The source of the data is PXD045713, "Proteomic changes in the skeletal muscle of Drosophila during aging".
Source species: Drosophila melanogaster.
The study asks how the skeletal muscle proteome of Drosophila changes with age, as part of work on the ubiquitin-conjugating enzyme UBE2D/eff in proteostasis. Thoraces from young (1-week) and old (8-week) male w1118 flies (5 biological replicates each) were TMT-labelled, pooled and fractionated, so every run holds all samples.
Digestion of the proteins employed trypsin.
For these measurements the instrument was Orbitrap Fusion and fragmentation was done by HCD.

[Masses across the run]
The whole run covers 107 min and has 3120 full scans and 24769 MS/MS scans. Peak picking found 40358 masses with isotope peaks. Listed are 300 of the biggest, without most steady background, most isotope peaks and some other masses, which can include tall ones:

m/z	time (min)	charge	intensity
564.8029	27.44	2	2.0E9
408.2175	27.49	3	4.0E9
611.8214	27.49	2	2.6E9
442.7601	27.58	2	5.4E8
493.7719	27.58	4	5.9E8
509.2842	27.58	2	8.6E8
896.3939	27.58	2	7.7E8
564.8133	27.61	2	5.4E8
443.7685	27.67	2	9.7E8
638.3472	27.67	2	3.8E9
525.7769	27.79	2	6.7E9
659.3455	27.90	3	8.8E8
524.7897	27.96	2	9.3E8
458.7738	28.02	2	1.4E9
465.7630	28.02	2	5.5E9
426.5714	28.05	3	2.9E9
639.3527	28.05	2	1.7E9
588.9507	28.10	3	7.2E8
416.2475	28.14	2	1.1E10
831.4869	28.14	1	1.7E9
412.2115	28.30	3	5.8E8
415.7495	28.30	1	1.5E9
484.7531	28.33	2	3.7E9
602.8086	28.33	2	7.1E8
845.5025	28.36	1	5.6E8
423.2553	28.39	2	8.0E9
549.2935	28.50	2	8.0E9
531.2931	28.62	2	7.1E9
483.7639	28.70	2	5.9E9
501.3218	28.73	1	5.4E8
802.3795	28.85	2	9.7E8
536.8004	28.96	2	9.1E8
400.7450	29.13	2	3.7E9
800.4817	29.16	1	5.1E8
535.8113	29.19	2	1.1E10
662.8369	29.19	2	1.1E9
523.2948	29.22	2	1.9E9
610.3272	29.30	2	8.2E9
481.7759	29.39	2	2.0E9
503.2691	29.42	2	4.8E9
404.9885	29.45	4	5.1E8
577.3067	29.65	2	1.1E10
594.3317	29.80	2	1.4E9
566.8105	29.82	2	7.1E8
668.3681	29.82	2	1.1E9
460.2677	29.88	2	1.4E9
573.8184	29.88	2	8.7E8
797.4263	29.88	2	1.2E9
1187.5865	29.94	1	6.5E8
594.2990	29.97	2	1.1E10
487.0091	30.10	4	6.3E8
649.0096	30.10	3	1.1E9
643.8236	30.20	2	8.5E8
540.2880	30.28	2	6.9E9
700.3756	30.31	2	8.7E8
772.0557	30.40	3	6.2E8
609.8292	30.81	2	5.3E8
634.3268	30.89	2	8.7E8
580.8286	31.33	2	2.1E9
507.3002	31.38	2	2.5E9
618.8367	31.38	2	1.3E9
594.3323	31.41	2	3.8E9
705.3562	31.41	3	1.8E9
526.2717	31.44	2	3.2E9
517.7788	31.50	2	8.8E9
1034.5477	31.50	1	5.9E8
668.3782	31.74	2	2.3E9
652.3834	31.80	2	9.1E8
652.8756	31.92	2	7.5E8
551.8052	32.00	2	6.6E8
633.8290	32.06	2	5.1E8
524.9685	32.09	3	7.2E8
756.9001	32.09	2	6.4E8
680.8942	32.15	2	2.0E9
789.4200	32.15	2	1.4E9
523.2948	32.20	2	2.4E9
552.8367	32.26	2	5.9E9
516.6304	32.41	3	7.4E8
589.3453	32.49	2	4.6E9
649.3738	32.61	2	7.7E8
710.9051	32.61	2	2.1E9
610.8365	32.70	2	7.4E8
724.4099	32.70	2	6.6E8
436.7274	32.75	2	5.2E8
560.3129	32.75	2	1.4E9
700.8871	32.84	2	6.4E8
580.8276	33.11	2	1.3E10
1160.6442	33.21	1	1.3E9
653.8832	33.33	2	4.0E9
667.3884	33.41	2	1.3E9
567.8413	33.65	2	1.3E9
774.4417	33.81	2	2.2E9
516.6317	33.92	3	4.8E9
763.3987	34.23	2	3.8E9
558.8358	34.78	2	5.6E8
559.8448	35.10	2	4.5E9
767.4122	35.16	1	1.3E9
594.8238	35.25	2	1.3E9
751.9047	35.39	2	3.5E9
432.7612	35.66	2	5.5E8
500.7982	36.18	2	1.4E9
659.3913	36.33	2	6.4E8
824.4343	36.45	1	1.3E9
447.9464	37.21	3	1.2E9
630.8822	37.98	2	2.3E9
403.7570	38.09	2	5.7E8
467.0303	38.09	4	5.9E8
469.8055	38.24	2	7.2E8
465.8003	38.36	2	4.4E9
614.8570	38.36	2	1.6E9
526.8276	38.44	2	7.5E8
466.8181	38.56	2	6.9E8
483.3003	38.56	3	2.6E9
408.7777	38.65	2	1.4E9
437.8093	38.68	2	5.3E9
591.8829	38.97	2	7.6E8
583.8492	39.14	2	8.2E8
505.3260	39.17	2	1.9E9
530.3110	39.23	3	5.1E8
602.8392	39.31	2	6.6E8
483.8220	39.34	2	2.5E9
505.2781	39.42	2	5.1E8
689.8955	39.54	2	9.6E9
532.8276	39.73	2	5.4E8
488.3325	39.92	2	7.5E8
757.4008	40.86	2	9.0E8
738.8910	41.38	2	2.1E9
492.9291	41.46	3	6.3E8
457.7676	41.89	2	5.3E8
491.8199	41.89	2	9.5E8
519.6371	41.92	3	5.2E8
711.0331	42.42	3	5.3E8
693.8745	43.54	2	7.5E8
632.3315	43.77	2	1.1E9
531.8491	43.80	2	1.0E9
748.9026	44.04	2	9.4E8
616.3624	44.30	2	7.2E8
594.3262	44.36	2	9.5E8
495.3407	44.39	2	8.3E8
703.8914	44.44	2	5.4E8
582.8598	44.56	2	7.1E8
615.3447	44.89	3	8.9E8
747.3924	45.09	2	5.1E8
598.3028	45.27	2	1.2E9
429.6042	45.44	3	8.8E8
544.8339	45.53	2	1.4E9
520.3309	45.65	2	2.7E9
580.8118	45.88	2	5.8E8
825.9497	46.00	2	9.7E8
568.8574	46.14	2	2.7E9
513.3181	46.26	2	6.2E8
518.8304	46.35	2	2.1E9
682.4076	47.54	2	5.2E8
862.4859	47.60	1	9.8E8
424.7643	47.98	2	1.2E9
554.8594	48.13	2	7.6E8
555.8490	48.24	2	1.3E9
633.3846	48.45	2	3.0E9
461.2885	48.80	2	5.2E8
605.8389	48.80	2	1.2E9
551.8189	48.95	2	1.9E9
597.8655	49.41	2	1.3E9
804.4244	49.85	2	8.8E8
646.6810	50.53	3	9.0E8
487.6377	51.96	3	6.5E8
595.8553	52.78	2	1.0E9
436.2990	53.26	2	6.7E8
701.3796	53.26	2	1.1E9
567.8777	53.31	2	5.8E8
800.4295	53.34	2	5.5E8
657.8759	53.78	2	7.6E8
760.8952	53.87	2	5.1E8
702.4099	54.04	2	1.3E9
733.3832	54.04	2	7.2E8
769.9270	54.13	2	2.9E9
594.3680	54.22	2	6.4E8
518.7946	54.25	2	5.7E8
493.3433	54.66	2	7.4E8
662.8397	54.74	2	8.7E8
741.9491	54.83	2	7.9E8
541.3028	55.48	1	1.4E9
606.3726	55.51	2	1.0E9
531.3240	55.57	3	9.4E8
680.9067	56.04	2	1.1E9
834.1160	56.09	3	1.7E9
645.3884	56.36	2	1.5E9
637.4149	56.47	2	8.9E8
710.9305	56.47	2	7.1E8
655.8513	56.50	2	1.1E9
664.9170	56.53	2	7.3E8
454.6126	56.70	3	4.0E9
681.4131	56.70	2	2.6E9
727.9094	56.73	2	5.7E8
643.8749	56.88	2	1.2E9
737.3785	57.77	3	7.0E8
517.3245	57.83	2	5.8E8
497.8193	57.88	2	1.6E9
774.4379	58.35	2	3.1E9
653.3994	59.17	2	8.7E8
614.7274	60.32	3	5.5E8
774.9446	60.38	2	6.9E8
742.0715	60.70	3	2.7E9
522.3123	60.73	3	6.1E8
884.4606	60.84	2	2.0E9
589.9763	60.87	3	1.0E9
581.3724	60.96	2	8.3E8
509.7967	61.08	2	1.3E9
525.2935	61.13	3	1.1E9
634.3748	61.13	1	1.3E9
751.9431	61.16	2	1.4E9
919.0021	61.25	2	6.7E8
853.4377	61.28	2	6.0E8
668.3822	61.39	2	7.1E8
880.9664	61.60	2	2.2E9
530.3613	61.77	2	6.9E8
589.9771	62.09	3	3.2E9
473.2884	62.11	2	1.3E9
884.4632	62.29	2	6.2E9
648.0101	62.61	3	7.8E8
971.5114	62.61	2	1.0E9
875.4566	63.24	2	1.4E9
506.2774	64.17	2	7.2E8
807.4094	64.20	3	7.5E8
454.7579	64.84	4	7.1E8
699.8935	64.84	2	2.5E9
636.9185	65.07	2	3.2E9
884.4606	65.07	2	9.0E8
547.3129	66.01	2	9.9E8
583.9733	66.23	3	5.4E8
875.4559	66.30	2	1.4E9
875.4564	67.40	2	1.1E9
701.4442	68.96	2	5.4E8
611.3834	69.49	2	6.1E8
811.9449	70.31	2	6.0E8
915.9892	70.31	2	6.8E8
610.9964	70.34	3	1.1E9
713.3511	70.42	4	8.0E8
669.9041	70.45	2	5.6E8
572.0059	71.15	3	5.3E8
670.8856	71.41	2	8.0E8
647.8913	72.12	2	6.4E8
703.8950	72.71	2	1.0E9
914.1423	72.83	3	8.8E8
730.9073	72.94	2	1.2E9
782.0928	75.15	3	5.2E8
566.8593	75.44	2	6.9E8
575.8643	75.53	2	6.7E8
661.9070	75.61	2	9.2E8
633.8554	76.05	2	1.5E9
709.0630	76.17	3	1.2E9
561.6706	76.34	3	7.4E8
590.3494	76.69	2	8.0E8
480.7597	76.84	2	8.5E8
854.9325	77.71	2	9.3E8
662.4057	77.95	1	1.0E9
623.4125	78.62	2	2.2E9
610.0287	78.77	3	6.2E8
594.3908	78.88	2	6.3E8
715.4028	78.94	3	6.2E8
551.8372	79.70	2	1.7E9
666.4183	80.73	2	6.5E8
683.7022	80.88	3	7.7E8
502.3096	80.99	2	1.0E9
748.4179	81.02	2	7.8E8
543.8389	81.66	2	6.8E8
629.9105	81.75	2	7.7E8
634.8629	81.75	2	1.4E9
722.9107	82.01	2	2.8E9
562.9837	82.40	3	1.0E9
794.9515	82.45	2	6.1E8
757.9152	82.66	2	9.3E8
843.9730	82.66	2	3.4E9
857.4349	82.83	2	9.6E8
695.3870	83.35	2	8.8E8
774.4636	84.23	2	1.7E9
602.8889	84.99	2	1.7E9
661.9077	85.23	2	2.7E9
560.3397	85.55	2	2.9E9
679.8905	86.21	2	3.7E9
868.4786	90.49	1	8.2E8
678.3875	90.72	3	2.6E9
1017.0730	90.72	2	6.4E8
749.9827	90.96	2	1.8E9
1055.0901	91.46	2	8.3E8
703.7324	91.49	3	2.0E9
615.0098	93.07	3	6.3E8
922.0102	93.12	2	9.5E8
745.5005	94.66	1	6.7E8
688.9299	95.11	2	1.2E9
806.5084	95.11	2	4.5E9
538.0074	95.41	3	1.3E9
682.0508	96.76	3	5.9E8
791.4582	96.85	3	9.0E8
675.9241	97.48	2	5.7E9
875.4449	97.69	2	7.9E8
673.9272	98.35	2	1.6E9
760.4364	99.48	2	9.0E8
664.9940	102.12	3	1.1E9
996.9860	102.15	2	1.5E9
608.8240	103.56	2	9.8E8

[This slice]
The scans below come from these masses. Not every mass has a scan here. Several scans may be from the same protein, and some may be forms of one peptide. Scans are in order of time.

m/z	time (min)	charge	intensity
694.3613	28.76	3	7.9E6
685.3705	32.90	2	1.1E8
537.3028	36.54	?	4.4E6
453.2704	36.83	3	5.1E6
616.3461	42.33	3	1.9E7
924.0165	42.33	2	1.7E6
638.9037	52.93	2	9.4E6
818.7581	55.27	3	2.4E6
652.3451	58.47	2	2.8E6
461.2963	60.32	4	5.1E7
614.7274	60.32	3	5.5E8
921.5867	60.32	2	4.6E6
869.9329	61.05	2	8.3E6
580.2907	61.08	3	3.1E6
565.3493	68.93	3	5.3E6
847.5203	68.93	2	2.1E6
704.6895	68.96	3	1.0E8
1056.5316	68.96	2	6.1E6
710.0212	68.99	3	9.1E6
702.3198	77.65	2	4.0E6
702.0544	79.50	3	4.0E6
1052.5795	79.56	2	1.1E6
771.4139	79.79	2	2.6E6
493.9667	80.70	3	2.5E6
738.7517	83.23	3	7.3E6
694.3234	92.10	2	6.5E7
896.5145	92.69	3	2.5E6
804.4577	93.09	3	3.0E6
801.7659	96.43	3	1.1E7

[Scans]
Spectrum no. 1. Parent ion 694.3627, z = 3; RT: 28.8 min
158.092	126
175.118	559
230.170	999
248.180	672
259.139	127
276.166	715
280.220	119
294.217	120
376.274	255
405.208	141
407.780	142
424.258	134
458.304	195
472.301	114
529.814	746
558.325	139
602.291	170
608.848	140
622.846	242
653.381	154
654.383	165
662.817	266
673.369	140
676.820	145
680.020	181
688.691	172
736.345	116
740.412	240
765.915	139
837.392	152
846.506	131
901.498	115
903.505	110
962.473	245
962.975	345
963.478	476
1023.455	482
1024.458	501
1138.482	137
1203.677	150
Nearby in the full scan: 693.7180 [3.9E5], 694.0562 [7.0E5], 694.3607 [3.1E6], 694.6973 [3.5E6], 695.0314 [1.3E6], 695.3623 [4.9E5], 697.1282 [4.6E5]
Putative peptide: (+229.16)-K(+229.16)LNEDGETTTEETR
ID confidence: 99%
Peak assignments: 175.118: y1 | 276.166: y2 | 405.208: y3 | 736.345: y6 | 837.392: y7 | 1023.455: y9 | 1138.482: y10 | 294.217: b1^2 | 407.780: b3^2 | 472.301: b4^2 | 529.814: b5^2 | 558.325: b6^2 | 622.846: b7^2 | 673.369: b8^2 | 158.092: y1-NH3 | 259.139: y2-NH3 | 688.691: precursor-NH3^3 | 230.170: tag ion | 1024.458: y9 13C

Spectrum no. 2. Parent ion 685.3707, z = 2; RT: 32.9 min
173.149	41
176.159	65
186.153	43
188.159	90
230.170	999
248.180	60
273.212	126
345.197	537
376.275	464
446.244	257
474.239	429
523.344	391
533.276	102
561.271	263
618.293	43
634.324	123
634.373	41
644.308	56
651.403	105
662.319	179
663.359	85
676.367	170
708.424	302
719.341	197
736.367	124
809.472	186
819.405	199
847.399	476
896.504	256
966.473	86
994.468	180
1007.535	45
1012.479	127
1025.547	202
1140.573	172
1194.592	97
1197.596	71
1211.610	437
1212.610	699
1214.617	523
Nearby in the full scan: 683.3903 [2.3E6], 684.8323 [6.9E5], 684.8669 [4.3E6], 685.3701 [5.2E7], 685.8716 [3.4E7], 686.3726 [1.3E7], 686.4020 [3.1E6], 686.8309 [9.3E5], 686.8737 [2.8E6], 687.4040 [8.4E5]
Putative peptide: (+229.16)-DESTGQFK(+229.16)
ID confidence: 99%
Peak assignments: 376.275: y1 | 523.344: y2 | 651.403: y3 | 708.424: y4 | 809.472: y5 | 896.504: y6 | 1025.547: y7 | 345.197: b1 | 474.239: b2 | 561.271: b3 | 662.319: b4 | 719.341: b5 | 847.399: b6 | 994.468: b7 | 634.373: y3-NH3 | 1007.535: y7-H2O | 644.308: b4-H2O | 446.244: a2 | 533.276: a3 | 634.324: a4 | 819.405: a6 | 966.473: a7 | 676.367: precursor-H2O^2 | 230.170: tag ion

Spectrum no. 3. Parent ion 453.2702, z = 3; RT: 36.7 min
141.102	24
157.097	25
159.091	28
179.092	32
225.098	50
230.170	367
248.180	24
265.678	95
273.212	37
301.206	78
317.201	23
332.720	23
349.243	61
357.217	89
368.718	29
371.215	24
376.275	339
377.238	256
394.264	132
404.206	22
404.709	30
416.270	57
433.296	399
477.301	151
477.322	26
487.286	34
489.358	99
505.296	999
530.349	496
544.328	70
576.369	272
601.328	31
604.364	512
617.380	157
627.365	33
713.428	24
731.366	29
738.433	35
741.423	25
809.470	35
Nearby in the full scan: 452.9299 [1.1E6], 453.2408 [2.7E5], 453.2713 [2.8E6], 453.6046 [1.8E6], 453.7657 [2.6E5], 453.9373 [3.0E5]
Putative peptide: (+229.16)-FQVHSPGK(+229.16)
ID confidence: 99%
Peak assignments: 376.275: y1 | 433.296: y2 | 530.349: y3 | 265.678: y3^2 | 617.380: y4 | 377.238: b1 | 505.296: b2 | 604.364: b3 | 741.423: b4 | 371.215: b4^2 | 416.270: y2-NH3 | 368.718: y5-H2O^2 | 487.286: b2-H2O | 349.243: a1 | 477.301: a2 | 576.369: a3 | 713.428: a4 | 225.098: int. HS | 230.170: tag ion

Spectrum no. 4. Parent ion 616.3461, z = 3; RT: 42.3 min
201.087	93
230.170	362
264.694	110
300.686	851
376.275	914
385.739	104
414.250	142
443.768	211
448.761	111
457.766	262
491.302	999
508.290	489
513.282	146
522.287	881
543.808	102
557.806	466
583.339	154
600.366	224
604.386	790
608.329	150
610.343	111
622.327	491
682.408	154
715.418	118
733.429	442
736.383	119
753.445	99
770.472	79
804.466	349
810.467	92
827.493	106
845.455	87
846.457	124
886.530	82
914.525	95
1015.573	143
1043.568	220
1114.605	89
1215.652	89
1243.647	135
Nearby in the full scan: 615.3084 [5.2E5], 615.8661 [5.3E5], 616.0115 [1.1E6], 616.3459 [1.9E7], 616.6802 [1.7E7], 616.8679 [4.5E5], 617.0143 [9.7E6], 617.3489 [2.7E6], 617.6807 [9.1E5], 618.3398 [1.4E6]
Putative peptide: (+229.16)-RVDVAGSEAELDK(+229.16)
ID confidence: 99%
Peak assignments: 376.275: y1 | 491.302: y2 | 604.386: y3 | 733.429: y4 | 804.466: y5 | 600.366: b3 | 300.686: b3^2 | 770.472: b5 | 385.739: b5^2 | 827.493: b6 | 414.250: b6^2 | 914.525: b7 | 457.766: b7^2 | 1043.568: b8 | 522.287: b8^2 | 1114.605: b9 | 557.806: b9^2 | 1243.647: b10 | 622.327: b10^2 | 736.383: b12^2 | 715.418: y4-H2O | 583.339: b3-NH3 | 682.408: b4-NH3 | 753.445: b5-NH3 | 810.467: b6-NH3 | 448.761: b7-H2O^2 | 513.282: b8-H2O^2 | 886.530: a7 | 1015.573: a8 | 1215.652: a10 | 610.343: precursor-H2O^3 | 201.087: int. EA | 230.170: tag ion

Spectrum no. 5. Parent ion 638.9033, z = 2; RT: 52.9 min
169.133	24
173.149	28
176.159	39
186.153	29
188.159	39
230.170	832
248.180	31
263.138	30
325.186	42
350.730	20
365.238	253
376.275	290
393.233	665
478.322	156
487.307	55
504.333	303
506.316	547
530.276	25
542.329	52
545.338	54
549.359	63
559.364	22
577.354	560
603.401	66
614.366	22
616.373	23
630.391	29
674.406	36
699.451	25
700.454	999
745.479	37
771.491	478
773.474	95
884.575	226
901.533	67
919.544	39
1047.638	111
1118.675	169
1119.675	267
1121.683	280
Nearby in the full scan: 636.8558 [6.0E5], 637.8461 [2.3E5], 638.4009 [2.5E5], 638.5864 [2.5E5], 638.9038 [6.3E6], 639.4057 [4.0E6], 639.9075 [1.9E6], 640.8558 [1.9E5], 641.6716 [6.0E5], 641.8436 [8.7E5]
Putative peptide: (+229.16)-YIAPVQK(+229.16)
ID confidence: 99%
Peak assignments: 376.275: y1 | 504.333: y2 | 603.401: y3 | 700.454: y4 | 350.730: y4^2 | 771.491: y5 | 884.575: y6 | 393.233: b1 | 506.316: b2 | 577.354: b3 | 674.406: b4 | 773.474: b5 | 901.533: b6 | 487.307: y2-NH3 | 365.238: a1 | 478.322: a2 | 549.359: a3 | 745.479: a5 | 630.391: precursor-NH3^2 | 325.186: int. PVQ | 230.170: tag ion

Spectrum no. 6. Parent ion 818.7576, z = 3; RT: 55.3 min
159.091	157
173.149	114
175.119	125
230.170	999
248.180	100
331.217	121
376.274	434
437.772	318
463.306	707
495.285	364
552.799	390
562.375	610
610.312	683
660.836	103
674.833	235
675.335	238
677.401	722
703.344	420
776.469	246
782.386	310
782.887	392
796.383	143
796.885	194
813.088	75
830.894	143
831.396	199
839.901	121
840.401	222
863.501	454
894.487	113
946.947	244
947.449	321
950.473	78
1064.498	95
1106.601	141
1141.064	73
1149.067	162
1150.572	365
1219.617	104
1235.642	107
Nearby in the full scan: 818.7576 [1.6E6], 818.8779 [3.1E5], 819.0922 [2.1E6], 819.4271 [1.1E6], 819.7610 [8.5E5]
Putative peptide: (+229.16)-TAK(+229.16)DDDDEGWSVDVSK(+229.16)
ID confidence: 99%
Peak assignments: 376.274: y1 | 463.306: y2 | 562.375: y3 | 677.401: y4 | 776.469: y5 | 863.501: y6 | 1106.601: y8 | 1235.642: y9 | 331.217: b1 | 437.772: b4^2 | 495.285: b5^2 | 552.799: b6^2 | 1219.617: b7 | 610.312: b7^2 | 674.833: b8^2 | 703.344: b9^2 | 796.383: b10^2 | 839.901: b11^2 | 946.947: b13^2 | 830.894: b11-H2O^2 | 813.088: precursor-NH3^3 | 159.091: imm. W | 230.170: tag ion | 675.335: b8^2 13C | 796.885: b10^2 13C | 831.396: b11-H2O^2 13C | 840.401: b11^2 13C | 947.449: b13^2 13C

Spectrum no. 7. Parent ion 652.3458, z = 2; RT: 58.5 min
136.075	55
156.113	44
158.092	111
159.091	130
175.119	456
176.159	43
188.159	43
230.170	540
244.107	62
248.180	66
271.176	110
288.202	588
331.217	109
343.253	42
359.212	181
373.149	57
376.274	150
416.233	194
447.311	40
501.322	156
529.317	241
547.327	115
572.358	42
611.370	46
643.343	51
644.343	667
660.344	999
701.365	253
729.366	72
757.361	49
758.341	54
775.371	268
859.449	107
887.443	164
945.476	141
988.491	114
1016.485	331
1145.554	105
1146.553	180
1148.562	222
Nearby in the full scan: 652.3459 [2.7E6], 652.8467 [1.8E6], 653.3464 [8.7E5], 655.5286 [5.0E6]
Putative peptide: (+229.16)-EGIDGWEIR
ID confidence: 99%
Peak assignments: 175.119: y1 | 288.202: y2 | 660.344: y5 | 775.371: y6 | 945.476: y8 | 359.212: b1 | 416.233: b2 | 529.317: b3 | 644.343: b4 | 701.365: b5 | 887.443: b6 | 1016.485: b7 | 158.092: y1-NH3 | 271.176: y2-NH3 | 757.361: y6-H2O | 758.341: y6-NH3 | 331.217: a1 | 501.322: a3 | 859.449: a6 | 988.491: a7 | 643.343: precursor-H2O^2 | 244.107: int. GW | 373.149: int. GWE | 159.091: imm. W | 230.170: tag ion

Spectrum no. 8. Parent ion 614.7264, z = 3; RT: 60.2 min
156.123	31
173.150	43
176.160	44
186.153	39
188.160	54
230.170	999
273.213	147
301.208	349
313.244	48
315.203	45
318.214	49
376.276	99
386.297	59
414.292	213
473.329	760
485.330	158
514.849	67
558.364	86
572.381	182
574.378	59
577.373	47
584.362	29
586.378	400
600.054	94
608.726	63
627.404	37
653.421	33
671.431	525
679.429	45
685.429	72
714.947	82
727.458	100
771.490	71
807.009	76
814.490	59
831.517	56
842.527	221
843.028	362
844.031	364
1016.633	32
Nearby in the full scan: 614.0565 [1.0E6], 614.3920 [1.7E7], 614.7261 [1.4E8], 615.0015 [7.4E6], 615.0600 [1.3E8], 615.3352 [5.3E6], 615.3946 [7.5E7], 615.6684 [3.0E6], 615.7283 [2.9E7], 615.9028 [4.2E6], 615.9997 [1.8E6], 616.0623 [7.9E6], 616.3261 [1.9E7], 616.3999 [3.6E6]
Putative peptide: (+229.16)-ALAELSK(+229.16)PTPK(+229.16)
ID confidence: 99%
Peak assignments: 376.276: y1 | 473.329: y2 | 574.378: y3 | 671.431: y4 | 514.849: y5^2 | 558.364: y6^2 | 679.429: y8^2 | 714.947: y9^2 | 771.490: y10^2 | 301.208: b1 | 414.292: b2 | 485.330: b3 | 727.458: b5 | 814.490: b6 | 586.378: b7^2 | 685.429: b9^2 | 653.421: y4-H2O | 577.373: b7-H2O^2 | 273.213: a1 | 386.297: a2 | 608.726: precursor-H2O^3 | 230.170: tag ion

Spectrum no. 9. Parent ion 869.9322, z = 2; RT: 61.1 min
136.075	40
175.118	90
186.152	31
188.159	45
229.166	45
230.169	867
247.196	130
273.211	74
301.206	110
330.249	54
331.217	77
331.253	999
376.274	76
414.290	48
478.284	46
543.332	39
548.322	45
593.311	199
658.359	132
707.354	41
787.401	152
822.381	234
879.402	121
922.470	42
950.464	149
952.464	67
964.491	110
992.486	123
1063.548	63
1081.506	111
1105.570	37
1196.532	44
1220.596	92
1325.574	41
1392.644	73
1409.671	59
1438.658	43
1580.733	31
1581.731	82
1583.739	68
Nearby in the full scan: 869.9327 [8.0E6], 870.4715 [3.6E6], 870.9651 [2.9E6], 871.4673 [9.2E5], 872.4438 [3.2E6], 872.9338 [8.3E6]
Putative peptide: (+229.16)-ALEDEYLQNMQR
ID confidence: 99%
Peak assignments: 175.118: y1 | 952.464: y7 | 1081.506: y8 | 1196.532: y9 | 1325.574: y10 | 1438.658: y11 | 301.206: b1 | 414.290: b2 | 543.332: b3 | 658.359: b4 | 787.401: b5 | 950.464: b6 | 1063.548: b7 | 273.211: a1 | 922.470: a6 | 136.075: imm. Y | 230.169: tag ion

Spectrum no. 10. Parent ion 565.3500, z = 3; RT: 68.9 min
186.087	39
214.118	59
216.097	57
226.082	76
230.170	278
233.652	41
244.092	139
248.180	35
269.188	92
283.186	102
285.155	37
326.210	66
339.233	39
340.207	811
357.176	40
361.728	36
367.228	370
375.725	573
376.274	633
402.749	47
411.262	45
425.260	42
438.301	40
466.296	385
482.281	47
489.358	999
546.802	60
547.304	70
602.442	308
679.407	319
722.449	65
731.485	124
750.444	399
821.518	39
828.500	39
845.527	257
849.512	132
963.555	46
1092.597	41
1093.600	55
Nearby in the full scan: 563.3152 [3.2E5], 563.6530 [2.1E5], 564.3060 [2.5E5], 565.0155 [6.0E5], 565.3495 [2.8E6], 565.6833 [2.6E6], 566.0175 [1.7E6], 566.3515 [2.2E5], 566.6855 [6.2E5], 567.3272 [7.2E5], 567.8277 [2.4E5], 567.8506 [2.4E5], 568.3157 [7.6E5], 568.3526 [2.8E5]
Putative peptide: (+229.16)-HVVNAVNEILK(+229.16)
ID confidence: 99%
Peak assignments: 376.274: y1 | 489.358: y2 | 602.442: y3 | 731.485: y4 | 845.527: y5 | 367.228: b1 | 466.296: b2 | 233.652: b2^2 | 283.186: b3^2 | 679.407: b4 | 340.207: b4^2 | 750.444: b5 | 375.725: b5^2 | 849.512: b6 | 425.260: b6^2 | 963.555: b7 | 482.281: b7^2 | 1092.597: b8 | 546.802: b8^2 | 828.500: y5-NH3 | 339.233: a1 | 438.301: a2 | 722.449: a5 | 821.518: a6 | 186.087: int. NA | 214.118: int. VN | 216.097: int. NE-CO | 226.082: int. NE-H2O | 244.092: int. NE | 285.155: int. VNA | 357.176: int. NEI | 230.170: tag ion | 547.304: b8^2 13C | 1093.600: b8 13C

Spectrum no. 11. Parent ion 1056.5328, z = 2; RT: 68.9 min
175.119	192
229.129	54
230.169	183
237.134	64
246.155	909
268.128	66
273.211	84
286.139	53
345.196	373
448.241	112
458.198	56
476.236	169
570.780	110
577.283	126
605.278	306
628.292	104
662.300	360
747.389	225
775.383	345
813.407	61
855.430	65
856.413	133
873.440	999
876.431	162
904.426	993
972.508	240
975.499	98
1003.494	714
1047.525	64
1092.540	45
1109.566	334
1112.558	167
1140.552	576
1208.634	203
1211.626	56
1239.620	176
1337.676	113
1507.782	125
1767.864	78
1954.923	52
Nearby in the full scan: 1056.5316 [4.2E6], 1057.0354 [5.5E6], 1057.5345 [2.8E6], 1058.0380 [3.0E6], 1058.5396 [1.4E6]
Putative peptide: (+229.16)-DMEGLEVHVPSTINDAR
ID confidence: 99%
Peak assignments: 175.119: y1 | 246.155: y2 | 873.440: y8 | 972.508: y9 | 1109.566: y10 | 1208.634: y11 | 1337.676: y12 | 1507.782: y14 | 1767.864: y16 | 345.196: b1 | 476.236: b2 | 605.278: b3 | 662.300: b4 | 775.383: b5 | 904.426: b6 | 1003.494: b7 | 1140.552: b8 | 570.780: b8^2 | 1239.620: b9 | 229.129: y2-NH3 | 458.198: y4-NH3 | 855.430: y8-H2O | 856.413: y8-NH3 | 1092.540: y10-NH3 | 448.241: a2 | 577.283: a3 | 747.389: a5 | 876.431: a6 | 975.499: a7 | 1112.558: a8 | 1211.626: a9 | 1047.525: precursor-H2O^2 | 237.134: int. VH | 268.128: int. PST-H2O | 286.139: int. PST | 628.292: int. PSTIND | 230.169: tag ion

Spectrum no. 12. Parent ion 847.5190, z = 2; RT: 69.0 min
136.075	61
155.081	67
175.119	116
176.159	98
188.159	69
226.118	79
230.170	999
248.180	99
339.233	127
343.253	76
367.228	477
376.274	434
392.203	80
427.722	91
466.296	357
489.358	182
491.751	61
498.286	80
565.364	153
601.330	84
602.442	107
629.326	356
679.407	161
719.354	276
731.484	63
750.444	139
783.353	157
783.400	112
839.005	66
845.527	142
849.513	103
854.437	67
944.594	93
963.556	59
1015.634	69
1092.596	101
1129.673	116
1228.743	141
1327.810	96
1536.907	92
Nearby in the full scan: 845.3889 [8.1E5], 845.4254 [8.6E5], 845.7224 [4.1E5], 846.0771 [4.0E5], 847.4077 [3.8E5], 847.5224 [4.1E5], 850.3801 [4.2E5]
Same neutral mass as scan 10, at another charge and at about the same time. The peaks in common include scan 10's b6, b7, b8, y1, y2, y3, y4 and y5.
Putative peptide: (+229.16)-HVVNAVNEILK(+229.16)
ID confidence: 99%
Peak assignments: 376.274: y1 | 489.358: y2 | 602.442: y3 | 731.484: y4 | 845.527: y5 | 944.594: y6 | 1015.634: y7 | 1129.673: y8 | 1228.743: y9 | 1327.810: y10 | 367.228: b1 | 466.296: b2 | 565.364: b3 | 679.407: b4 | 750.444: b5 | 849.513: b6 | 963.556: b7 | 1092.596: b8 | 339.233: a1 | 839.005: precursor-NH3^2 | 230.170: tag ion

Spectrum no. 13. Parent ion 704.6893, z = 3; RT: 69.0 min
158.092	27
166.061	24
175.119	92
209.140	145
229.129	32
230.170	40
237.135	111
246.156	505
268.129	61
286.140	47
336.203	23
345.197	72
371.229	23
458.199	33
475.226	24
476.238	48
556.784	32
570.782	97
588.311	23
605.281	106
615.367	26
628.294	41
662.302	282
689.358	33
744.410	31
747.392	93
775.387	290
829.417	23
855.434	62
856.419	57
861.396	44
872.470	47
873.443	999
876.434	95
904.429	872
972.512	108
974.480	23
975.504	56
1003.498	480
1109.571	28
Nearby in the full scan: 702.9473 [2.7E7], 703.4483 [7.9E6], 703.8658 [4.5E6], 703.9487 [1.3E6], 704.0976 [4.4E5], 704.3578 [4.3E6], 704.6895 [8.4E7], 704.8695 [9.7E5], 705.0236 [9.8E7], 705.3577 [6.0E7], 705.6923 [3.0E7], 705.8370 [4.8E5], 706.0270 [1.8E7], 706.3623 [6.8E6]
Same neutral mass as scan 11, at another charge and at about the same time. Shared peaks include scan 11's b6, b7, b8^2, y1, y2, y8, y9 and y10.
Putative peptide: (+229.16)-DMEGLEVHVPSTINDAR
ID confidence: 99%
Peak assignments: 175.119: y1 | 246.156: y2 | 475.226: y4 | 588.311: y5 | 689.358: y6 | 873.443: y8 | 972.512: y9 | 1109.571: y10 | 345.197: b1 | 476.238: b2 | 605.281: b3 | 662.302: b4 | 775.387: b5 | 904.429: b6 | 1003.498: b7 | 570.782: b8^2 | 158.092: y1-NH3 | 229.129: y2-NH3 | 458.199: y4-NH3 | 855.434: y8-H2O | 856.419: y8-NH3 | 747.392: a5 | 876.434: a6 | 975.504: a7 | 209.140: int. VH-CO | 237.135: int. VH | 268.129: int. PST-H2O | 286.140: int. PST | 336.203: int. VHV | 628.294: int. PSTIND | 230.170: tag ion

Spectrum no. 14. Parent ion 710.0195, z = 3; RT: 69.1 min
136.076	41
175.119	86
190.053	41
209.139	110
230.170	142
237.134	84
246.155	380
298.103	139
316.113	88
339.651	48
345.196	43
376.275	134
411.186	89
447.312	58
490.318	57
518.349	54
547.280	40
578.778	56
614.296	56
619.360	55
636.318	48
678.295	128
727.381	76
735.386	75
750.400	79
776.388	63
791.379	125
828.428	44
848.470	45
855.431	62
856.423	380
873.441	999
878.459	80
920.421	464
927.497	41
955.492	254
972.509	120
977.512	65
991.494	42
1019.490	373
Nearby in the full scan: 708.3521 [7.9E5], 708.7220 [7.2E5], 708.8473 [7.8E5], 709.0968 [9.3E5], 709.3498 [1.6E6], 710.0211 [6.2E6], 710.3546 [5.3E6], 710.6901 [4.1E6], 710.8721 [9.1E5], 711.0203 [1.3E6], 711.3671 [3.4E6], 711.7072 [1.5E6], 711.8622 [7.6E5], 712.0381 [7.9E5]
Against scan 11, this peptide measures about 15.99 Da heavier. Shared peaks include that scan's b1, y1, y2, y8 and y9. Shifted by that mass, divided by the ion's charge: scan 11's b4 to 678.295, b5 to 791.379, b6 to 920.421, b7 to 1019.490, b8^2 to 578.778.
Putative peptide: (+229.16)-DM(+15.99)EGLEVHVPSTINDAR
ID confidence: 99%
Peak assignments: 175.119: y1 | 246.155: y2 | 776.388: y7 | 873.441: y8 | 972.509: y9 | 345.196: b1 | 678.295: b4 | 791.379: b5 | 920.421: b6 | 1019.490: b7 | 578.778: b8^2 | 855.431: y8-H2O | 955.492: y9-NH3 | 614.296: b4-CH4SO | 727.381: b5-CH4SO | 856.423: b6-CH4SO | 991.494: a7 | 209.139: int. VH-CO | 237.134: int. VH | 230.170: tag ion

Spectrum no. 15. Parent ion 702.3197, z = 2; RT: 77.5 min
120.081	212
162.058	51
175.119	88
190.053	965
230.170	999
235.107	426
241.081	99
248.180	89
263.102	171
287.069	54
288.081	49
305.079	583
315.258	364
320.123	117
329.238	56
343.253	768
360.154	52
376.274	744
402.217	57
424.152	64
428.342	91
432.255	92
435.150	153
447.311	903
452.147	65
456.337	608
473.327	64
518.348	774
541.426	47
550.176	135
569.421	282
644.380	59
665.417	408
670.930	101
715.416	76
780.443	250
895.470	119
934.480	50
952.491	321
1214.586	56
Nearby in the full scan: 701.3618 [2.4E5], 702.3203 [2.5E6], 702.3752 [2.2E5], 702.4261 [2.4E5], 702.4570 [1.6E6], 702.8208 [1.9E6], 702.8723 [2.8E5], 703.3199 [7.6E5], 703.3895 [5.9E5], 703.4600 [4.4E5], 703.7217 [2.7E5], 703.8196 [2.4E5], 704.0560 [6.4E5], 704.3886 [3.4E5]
Putative peptide: (+42.01)-M(+15.99)DFGDDFAAK(+229.16)
ID confidence: 99%
Peak assignments: 376.274: y1 | 447.311: y2 | 518.348: y3 | 665.417: y4 | 780.443: y5 | 895.470: y6 | 952.491: y7 | 1214.586: y9 | 190.053: b1 | 305.079: b2 | 452.147: b3 | 934.480: y7-H2O | 241.081: b2-CH4SO | 287.069: b2-H2O | 162.058: a1 | 424.152: a3 | 235.107: int. DF-CO | 263.102: int. DF | 288.081: int. GDD | 320.123: int. DFG | 435.150: int. DFGD | 120.081: imm. F | 230.170: tag ion

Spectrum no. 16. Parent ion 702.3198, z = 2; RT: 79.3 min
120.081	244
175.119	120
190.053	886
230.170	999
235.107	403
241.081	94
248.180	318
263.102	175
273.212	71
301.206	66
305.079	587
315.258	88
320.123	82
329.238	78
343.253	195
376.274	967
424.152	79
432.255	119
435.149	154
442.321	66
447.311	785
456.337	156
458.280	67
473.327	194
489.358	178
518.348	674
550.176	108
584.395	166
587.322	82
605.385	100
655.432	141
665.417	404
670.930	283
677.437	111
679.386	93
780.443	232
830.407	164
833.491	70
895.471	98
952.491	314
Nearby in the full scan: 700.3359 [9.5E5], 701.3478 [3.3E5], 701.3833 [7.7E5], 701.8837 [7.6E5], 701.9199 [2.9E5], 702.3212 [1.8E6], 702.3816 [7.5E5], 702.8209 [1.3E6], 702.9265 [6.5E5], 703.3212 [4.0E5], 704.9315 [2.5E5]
Same precursor as scan 15, but 2 min later. The peaks in common include that scan's b2, y1, y2, y3, y4, y5, y6 and y7.
Putative peptide: (+42.01)-M(+15.99)DFGDDFAAK(+229.16)
ID confidence: 99%
Peak assignments: 376.274: y1 | 447.311: y2 | 518.348: y3 | 665.417: y4 | 780.443: y5 | 895.471: y6 | 952.491: y7 | 190.053: b1 | 305.079: b2 | 241.081: b2-CH4SO | 424.152: a3 | 235.107: int. DF-CO | 263.102: int. DF | 320.123: int. DFG | 435.149: int. DFGD | 120.081: imm. F | 230.170: tag ion

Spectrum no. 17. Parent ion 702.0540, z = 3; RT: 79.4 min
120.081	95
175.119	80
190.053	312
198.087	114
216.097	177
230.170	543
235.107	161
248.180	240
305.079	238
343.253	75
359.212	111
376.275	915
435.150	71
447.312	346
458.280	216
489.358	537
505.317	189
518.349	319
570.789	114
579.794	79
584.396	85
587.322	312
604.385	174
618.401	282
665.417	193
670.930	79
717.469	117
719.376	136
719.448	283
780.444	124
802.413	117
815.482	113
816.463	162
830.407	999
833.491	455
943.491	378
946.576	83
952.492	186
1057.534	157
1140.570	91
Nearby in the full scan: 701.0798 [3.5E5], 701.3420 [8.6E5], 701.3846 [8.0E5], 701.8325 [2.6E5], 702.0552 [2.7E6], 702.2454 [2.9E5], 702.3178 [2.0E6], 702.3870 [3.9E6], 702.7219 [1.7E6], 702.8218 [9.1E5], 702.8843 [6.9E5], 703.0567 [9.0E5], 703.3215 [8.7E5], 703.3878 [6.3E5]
Putative peptide: (+229.16)-EVEDQLNTLNTELK(+229.16)
ID confidence: 99%
Peak assignments: 376.275: y1 | 489.358: y2 | 618.401: y3 | 719.448: y4 | 833.491: y5 | 946.576: y6 | 359.212: b1 | 458.280: b2 | 587.322: b3 | 830.407: b5 | 943.491: b6 | 1057.534: b7 | 815.482: y5-H2O | 816.463: y5-NH3 | 1140.570: b8-H2O | 802.413: a5 | 198.087: int. NT-H2O | 216.097: int. NT | 230.170: tag ion

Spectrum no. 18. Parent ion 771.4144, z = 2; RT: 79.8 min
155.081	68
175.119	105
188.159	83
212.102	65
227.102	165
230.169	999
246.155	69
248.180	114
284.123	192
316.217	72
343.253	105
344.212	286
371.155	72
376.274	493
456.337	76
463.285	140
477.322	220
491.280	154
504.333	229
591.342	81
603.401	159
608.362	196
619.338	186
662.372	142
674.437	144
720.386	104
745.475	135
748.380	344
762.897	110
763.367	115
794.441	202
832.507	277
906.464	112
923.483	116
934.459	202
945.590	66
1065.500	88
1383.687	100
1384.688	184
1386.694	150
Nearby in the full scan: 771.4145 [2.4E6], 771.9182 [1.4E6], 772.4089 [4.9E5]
Putative peptide: (+229.16)-NFQEWMTK(+229.16)
ID confidence: 99%
Peak assignments: 376.274: y1 | 477.322: y2 | 608.362: y3 | 794.441: y4 | 923.483: y5 | 344.212: b1 | 491.280: b2 | 619.338: b3 | 748.380: b4 | 934.459: b5 | 1065.500: b6 | 906.464: y5-NH3 | 316.217: a1 | 463.285: a2 | 591.342: a3 | 720.386: a4 | 762.897: precursor-NH3^2 | 230.169: tag ion

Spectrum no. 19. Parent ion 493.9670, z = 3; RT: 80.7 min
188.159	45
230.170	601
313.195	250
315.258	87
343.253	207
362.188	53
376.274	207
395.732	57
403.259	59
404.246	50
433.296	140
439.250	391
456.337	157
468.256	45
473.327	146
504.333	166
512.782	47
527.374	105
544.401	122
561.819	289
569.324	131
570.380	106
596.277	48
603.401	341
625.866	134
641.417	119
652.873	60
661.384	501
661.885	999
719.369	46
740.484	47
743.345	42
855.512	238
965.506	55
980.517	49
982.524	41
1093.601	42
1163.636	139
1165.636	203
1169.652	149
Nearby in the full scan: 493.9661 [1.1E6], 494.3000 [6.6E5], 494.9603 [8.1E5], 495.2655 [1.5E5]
Putative peptide: (+229.16)-ILAM(+15.99)ESTLK(+229.16)
ID confidence: 25%
Peak assignments: 376.274: y1 | 512.782: y7^2 | 569.324: y8^2 | 343.253: b1 | 456.337: b2 | 527.374: b3 | 468.256: y6-H2O^2 | 315.258: a1 | 230.170: tag ion

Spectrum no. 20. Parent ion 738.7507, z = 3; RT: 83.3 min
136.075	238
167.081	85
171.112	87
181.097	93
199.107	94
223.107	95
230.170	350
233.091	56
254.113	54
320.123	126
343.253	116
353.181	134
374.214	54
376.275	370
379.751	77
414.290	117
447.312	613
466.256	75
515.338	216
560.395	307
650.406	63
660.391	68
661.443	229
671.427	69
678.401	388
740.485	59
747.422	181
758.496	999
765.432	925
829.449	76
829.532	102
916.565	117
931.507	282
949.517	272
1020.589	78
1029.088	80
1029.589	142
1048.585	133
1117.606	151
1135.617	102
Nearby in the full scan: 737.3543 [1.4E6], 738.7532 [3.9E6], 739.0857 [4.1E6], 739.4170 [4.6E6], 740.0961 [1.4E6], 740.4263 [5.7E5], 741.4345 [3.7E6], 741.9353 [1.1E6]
Putative peptide: (+229.16)-IATYSPSVSYSAPTIAK(+229.16)
ID confidence: 99%
Peak assignments: 376.275: y1 | 447.312: y2 | 560.395: y3 | 661.443: y4 | 758.496: y5 | 379.751: y5^2 | 829.532: y6 | 916.565: y7 | 343.253: b1 | 414.290: b2 | 515.338: b3 | 678.401: b4 | 765.432: b5 | 949.517: b7 | 1048.585: b8 | 1135.617: b9 | 740.485: y5-H2O | 660.391: b4-H2O | 747.422: b5-H2O | 931.507: b7-H2O | 1117.606: b9-H2O | 650.406: a4 | 1020.589: a8 | 171.112: int. PT-CO | 181.097: int. PT-H2O | 199.107: int. PT | 136.075: imm. Y | 230.170: tag ion

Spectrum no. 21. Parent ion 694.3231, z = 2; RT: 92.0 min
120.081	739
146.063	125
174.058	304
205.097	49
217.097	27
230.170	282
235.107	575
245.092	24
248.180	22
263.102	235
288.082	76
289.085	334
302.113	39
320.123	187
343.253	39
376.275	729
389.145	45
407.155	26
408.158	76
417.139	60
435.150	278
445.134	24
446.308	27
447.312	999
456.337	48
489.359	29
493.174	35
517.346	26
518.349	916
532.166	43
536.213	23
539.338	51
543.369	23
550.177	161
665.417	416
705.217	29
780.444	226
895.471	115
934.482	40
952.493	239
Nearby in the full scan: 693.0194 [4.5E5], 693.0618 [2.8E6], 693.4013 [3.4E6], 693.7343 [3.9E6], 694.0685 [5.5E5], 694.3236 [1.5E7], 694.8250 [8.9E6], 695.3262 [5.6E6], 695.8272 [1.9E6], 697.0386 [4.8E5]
Against scan 15, the neutral mass is about 15.99 Da lighter. Recurring here: scan 15's y1, y2, y3, y4, y5, y6 and y7. Shifted by that mass: scan 15's b1 to 174.058, b2 to 289.085.
Putative peptide: (+42.01)-MDFGDDFAAK(+229.16)
ID confidence: 99%
Peak assignments: 376.275: y1 | 447.312: y2 | 518.349: y3 | 665.417: y4 | 780.444: y5 | 895.471: y6 | 952.493: y7 | 174.058: b1 | 289.085: b2 | 493.174: b4 | 934.482: y7-H2O | 705.217: b6-H2O | 146.063: a1 | 408.158: a3 | 205.097: int. FG | 235.107: int. DF-CO | 263.102: int. DF | 288.082: int. GDD | 320.123: int. DFG | 435.150: int. DFGD | 120.081: imm. F | 230.170: tag ion

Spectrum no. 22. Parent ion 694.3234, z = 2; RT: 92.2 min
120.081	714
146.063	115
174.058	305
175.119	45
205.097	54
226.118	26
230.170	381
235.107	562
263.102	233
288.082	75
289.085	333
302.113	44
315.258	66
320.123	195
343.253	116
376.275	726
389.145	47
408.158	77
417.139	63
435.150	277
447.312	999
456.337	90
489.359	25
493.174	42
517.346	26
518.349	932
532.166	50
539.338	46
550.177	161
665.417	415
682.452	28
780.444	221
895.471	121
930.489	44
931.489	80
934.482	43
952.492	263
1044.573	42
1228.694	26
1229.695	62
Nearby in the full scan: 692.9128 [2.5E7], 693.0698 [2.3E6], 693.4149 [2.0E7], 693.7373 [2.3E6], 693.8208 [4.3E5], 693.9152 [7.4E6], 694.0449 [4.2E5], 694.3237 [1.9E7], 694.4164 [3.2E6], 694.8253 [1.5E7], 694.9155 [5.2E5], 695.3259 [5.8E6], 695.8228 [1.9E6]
Same precursor as scan 21 and at about the same time. The peaks in common include that scan's b4, y1, y2, y3, y4, y5, y6 and y7.
Putative peptide: (+42.01)-MDFGDDFAAK(+229.16)
ID confidence: 99%
Peak assignments: 376.275: y1 | 447.312: y2 | 518.349: y3 | 665.417: y4 | 780.444: y5 | 895.471: y6 | 952.492: y7 | 174.058: b1 | 289.085: b2 | 493.174: b4 | 934.482: y7-H2O | 146.063: a1 | 408.158: a3 | 205.097: int. FG | 235.107: int. DF-CO | 263.102: int. DF | 288.082: int. GDD | 320.123: int. DFG | 435.150: int. DFGD | 120.081: imm. F | 230.170: tag ion

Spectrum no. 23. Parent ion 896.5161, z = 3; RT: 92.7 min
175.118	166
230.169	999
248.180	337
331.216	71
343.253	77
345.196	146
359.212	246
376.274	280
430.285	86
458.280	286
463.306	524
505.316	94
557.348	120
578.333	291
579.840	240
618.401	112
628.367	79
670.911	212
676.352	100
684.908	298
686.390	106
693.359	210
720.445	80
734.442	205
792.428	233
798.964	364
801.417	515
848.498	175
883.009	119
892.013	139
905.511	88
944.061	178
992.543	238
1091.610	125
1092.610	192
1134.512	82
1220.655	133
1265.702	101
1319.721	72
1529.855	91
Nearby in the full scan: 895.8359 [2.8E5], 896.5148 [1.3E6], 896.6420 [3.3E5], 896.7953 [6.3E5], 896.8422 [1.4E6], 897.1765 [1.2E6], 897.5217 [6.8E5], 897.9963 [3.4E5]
Putative peptide: (+229.16)-EVVEDK(+229.16)PIVEVSIVDDSK(+229.16)
ID confidence: 99%
Peak assignments: 376.274: y1 | 463.306: y2 | 578.333: y3 | 693.359: y4 | 792.428: y5 | 905.511: y6 | 992.543: y7 | 1091.610: y8 | 1220.655: y9 | 1319.721: y10 | 1529.855: y12 | 944.061: y13^2 | 359.212: b1 | 458.280: b2 | 557.348: b3 | 686.390: b4 | 801.417: b5 | 579.840: b6^2 | 628.367: b7^2 | 684.908: b8^2 | 734.442: b9^2 | 798.964: b10^2 | 848.498: b11^2 | 892.013: b12^2 | 883.009: b12-H2O^2 | 331.216: a1 | 430.285: a2 | 230.169: tag ion

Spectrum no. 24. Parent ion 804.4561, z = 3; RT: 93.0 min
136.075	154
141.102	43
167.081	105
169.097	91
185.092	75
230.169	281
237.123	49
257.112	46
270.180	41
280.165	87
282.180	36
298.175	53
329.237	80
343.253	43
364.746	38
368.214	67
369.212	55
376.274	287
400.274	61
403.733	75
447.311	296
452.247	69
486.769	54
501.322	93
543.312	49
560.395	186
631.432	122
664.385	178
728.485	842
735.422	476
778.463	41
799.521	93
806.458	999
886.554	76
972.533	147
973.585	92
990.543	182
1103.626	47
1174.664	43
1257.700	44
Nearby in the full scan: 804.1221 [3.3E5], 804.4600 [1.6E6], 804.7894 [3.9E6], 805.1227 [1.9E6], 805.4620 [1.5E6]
Putative peptide: (+229.16)-VATYAAPSIATYSSAPALAK(+229.16)
ID confidence: 99%
Peak assignments: 376.274: y1 | 447.311: y2 | 560.395: y3 | 631.432: y4 | 728.485: y5 | 364.746: y5^2 | 799.521: y6 | 886.554: y7 | 973.585: y8 | 329.237: b1 | 400.274: b2 | 501.322: b3 | 664.385: b4 | 735.422: b5 | 806.458: b6 | 990.543: b8 | 1103.626: b9 | 1174.664: b10 | 972.533: b8-H2O | 1257.700: b11-H2O | 778.463: a6 | 141.102: int. AP-CO | 167.081: int. PS-H2O | 169.097: int. AP | 185.092: int. PS | 280.165: int. PSI-H2O | 282.180: int. PAL | 298.175: int. PSI | 369.212: int. APSI | 136.075: imm. Y | 230.169: tag ion

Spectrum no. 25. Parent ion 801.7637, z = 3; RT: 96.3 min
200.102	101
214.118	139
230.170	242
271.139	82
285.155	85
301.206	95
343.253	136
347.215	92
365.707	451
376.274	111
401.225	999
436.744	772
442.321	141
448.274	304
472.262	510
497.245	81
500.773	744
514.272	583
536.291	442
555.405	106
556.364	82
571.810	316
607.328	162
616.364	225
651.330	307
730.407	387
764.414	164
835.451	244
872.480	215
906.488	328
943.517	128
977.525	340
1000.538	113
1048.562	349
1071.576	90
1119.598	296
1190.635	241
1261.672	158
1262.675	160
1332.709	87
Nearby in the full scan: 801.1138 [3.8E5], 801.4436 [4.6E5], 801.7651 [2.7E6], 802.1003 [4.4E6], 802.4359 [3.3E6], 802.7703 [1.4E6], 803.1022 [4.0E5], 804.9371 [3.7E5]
Putative peptide: (+229.16)-AFPANAAAGAAAAAAAAAIHPNAGR
ID confidence: 99%
Peak assignments: 514.272: y5 | 651.330: y6 | 764.414: y7 | 835.451: y8 | 906.488: y9 | 977.525: y10 | 1048.562: y11 | 1119.598: y12 | 1190.635: y13 | 1261.672: y14 | 1332.709: y15 | 301.206: b1 | 448.274: b2 | 616.364: b4 | 730.407: b5 | 872.480: b7 | 943.517: b8 | 1000.538: b9 | 1071.576: b10 | 497.245: y5-NH3 | 200.102: int. AAG | 214.118: int. AAA | 271.139: int. AAAG | 285.155: int. AAAA | 230.170: tag ion | 1262.675: y14 13C

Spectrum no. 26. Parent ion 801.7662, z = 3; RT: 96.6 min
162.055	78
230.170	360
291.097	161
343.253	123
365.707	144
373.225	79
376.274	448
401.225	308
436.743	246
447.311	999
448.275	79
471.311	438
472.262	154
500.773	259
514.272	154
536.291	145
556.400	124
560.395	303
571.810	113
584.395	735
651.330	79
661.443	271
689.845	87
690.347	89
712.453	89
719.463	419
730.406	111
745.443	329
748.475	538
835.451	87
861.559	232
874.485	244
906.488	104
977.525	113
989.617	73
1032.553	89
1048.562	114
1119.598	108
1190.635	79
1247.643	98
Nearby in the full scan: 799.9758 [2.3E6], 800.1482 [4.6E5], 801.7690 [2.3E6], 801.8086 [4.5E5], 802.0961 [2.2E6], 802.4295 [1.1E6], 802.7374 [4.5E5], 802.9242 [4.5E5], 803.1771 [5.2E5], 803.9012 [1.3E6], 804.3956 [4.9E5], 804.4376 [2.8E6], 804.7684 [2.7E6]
The same precursor as scan 25 and at about the same time. The peaks in common include that scan's y5, y6, y8, y9, y10, y11, y12 and y13.
Putative peptide: (+229.16)-AFPANAAAGAAAAAAAAAIHPNAGR
ID confidence: 90%
Peak assignments: 514.272: y5 | 651.330: y6 | 835.451: y8 | 906.488: y9 | 977.525: y10 | 1048.562: y11 | 1119.598: y12 | 1190.635: y13 | 448.275: b2 | 730.406: b5 | 230.170: tag ion

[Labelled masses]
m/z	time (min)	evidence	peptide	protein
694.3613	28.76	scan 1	(+229.16)-K(+229.16)LNEDGETTTEETR	Msp300
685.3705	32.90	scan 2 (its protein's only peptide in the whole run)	(+229.16)-DESTGQFK(+229.16)	Nmdmc (rests on one peptide)
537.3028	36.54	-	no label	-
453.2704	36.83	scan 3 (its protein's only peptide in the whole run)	(+229.16)-FQVHSPGK(+229.16)	Mvk (rests on one peptide)
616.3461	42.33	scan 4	(+229.16)-RVDVAGSEAELDK(+229.16)	Msp300
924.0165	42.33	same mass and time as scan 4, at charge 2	(+229.16)-RVDVAGSEAELDK(+229.16)	Msp300
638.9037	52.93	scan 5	(+229.16)-YIAPVQK(+229.16)	Cpr76Bd
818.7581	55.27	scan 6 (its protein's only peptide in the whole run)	(+229.16)-TAK(+229.16)DDDDEGWSVDVSK(+229.16)	eIF5 (rests on one peptide)
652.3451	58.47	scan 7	(+229.16)-EGIDGWEIR	COX5A
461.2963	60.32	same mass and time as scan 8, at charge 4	(+229.16)-ALAELSK(+229.16)PTPK(+229.16)	ATPsynE
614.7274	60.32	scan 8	(+229.16)-ALAELSK(+229.16)PTPK(+229.16)	ATPsynE
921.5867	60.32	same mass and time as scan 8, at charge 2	(+229.16)-ALAELSK(+229.16)PTPK(+229.16)	ATPsynE
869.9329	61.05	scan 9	(+229.16)-ALEDEYLQNMQR	Sec6
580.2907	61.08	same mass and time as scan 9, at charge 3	(+229.16)-ALEDEYLQNMQR	Sec6
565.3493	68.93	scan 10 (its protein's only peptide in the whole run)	(+229.16)-HVVNAVNEILK(+229.16)	Tkt (rests on one peptide)
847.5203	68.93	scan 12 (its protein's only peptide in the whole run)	(+229.16)-HVVNAVNEILK(+229.16)	Tkt (rests on one peptide)
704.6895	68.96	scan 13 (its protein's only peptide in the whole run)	(+229.16)-DMEGLEVHVPSTINDAR	Fdx2 (rests on one peptide)
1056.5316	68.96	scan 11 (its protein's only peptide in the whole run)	(+229.16)-DMEGLEVHVPSTINDAR	Fdx2 (rests on one peptide)
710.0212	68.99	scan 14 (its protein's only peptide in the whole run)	(+229.16)-DM(+15.99)EGLEVHVPSTINDAR	Fdx2 (rests on one peptide)
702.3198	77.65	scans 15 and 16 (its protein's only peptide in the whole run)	(+42.01)-M(+15.99)DFGDDFAAK(+229.16)	Clc (rests on one peptide)
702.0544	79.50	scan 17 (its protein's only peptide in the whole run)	(+229.16)-EVEDQLNTLNTELK(+229.16)	fidipidine (rests on one peptide)
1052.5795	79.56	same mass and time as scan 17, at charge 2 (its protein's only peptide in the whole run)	(+229.16)-EVEDQLNTLNTELK(+229.16)	fidipidine (rests on one peptide)
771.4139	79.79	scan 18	(+229.16)-NFQEWMTK(+229.16)	Sec6
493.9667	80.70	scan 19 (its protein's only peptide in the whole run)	(+229.16)-ILAM(+15.99)ESTLK(+229.16) (only a guess)	shps, if the peptide is right (rests on one peptide)
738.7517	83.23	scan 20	(+229.16)-IATYSPSVSYSAPTIAK(+229.16)	Cpr76Bd
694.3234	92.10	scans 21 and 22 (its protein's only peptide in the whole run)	(+42.01)-MDFGDDFAAK(+229.16)	Clc (rests on one peptide)
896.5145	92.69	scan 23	(+229.16)-EVVEDK(+229.16)PIVEVSIVDDSK(+229.16)	Msp300
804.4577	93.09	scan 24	(+229.16)-VATYAAPSIATYSSAPALAK(+229.16)	Cpr76Bd
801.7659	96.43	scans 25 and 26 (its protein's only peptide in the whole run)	(+229.16)-AFPANAAAGAAAAAAAAAIHPNAGR	Rbp9 (rests on one peptide)

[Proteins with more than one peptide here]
- Scans 1, 4 and 23: 3 peptides of Muscle-specific protein 300 kDa, isoform G (Msp300, M9MRJ4). These scans cover residues 2187-2200, 3091-3108 and 9192-9204 of its 13540 residues.
- Scans 5, 20 and 24: 3 peptides of Cuticular protein 76Bd, isoform C (Cpr76Bd, M9PFX4). These scans cover residues 104-110, 252-268 and 594-613 of its 1231 residues.
- Scans 9 and 18: 2 peptides of Exocyst complex component 3 (Sec6, Q9V8K2). These scans cover residues 379-398 of its 738 residues.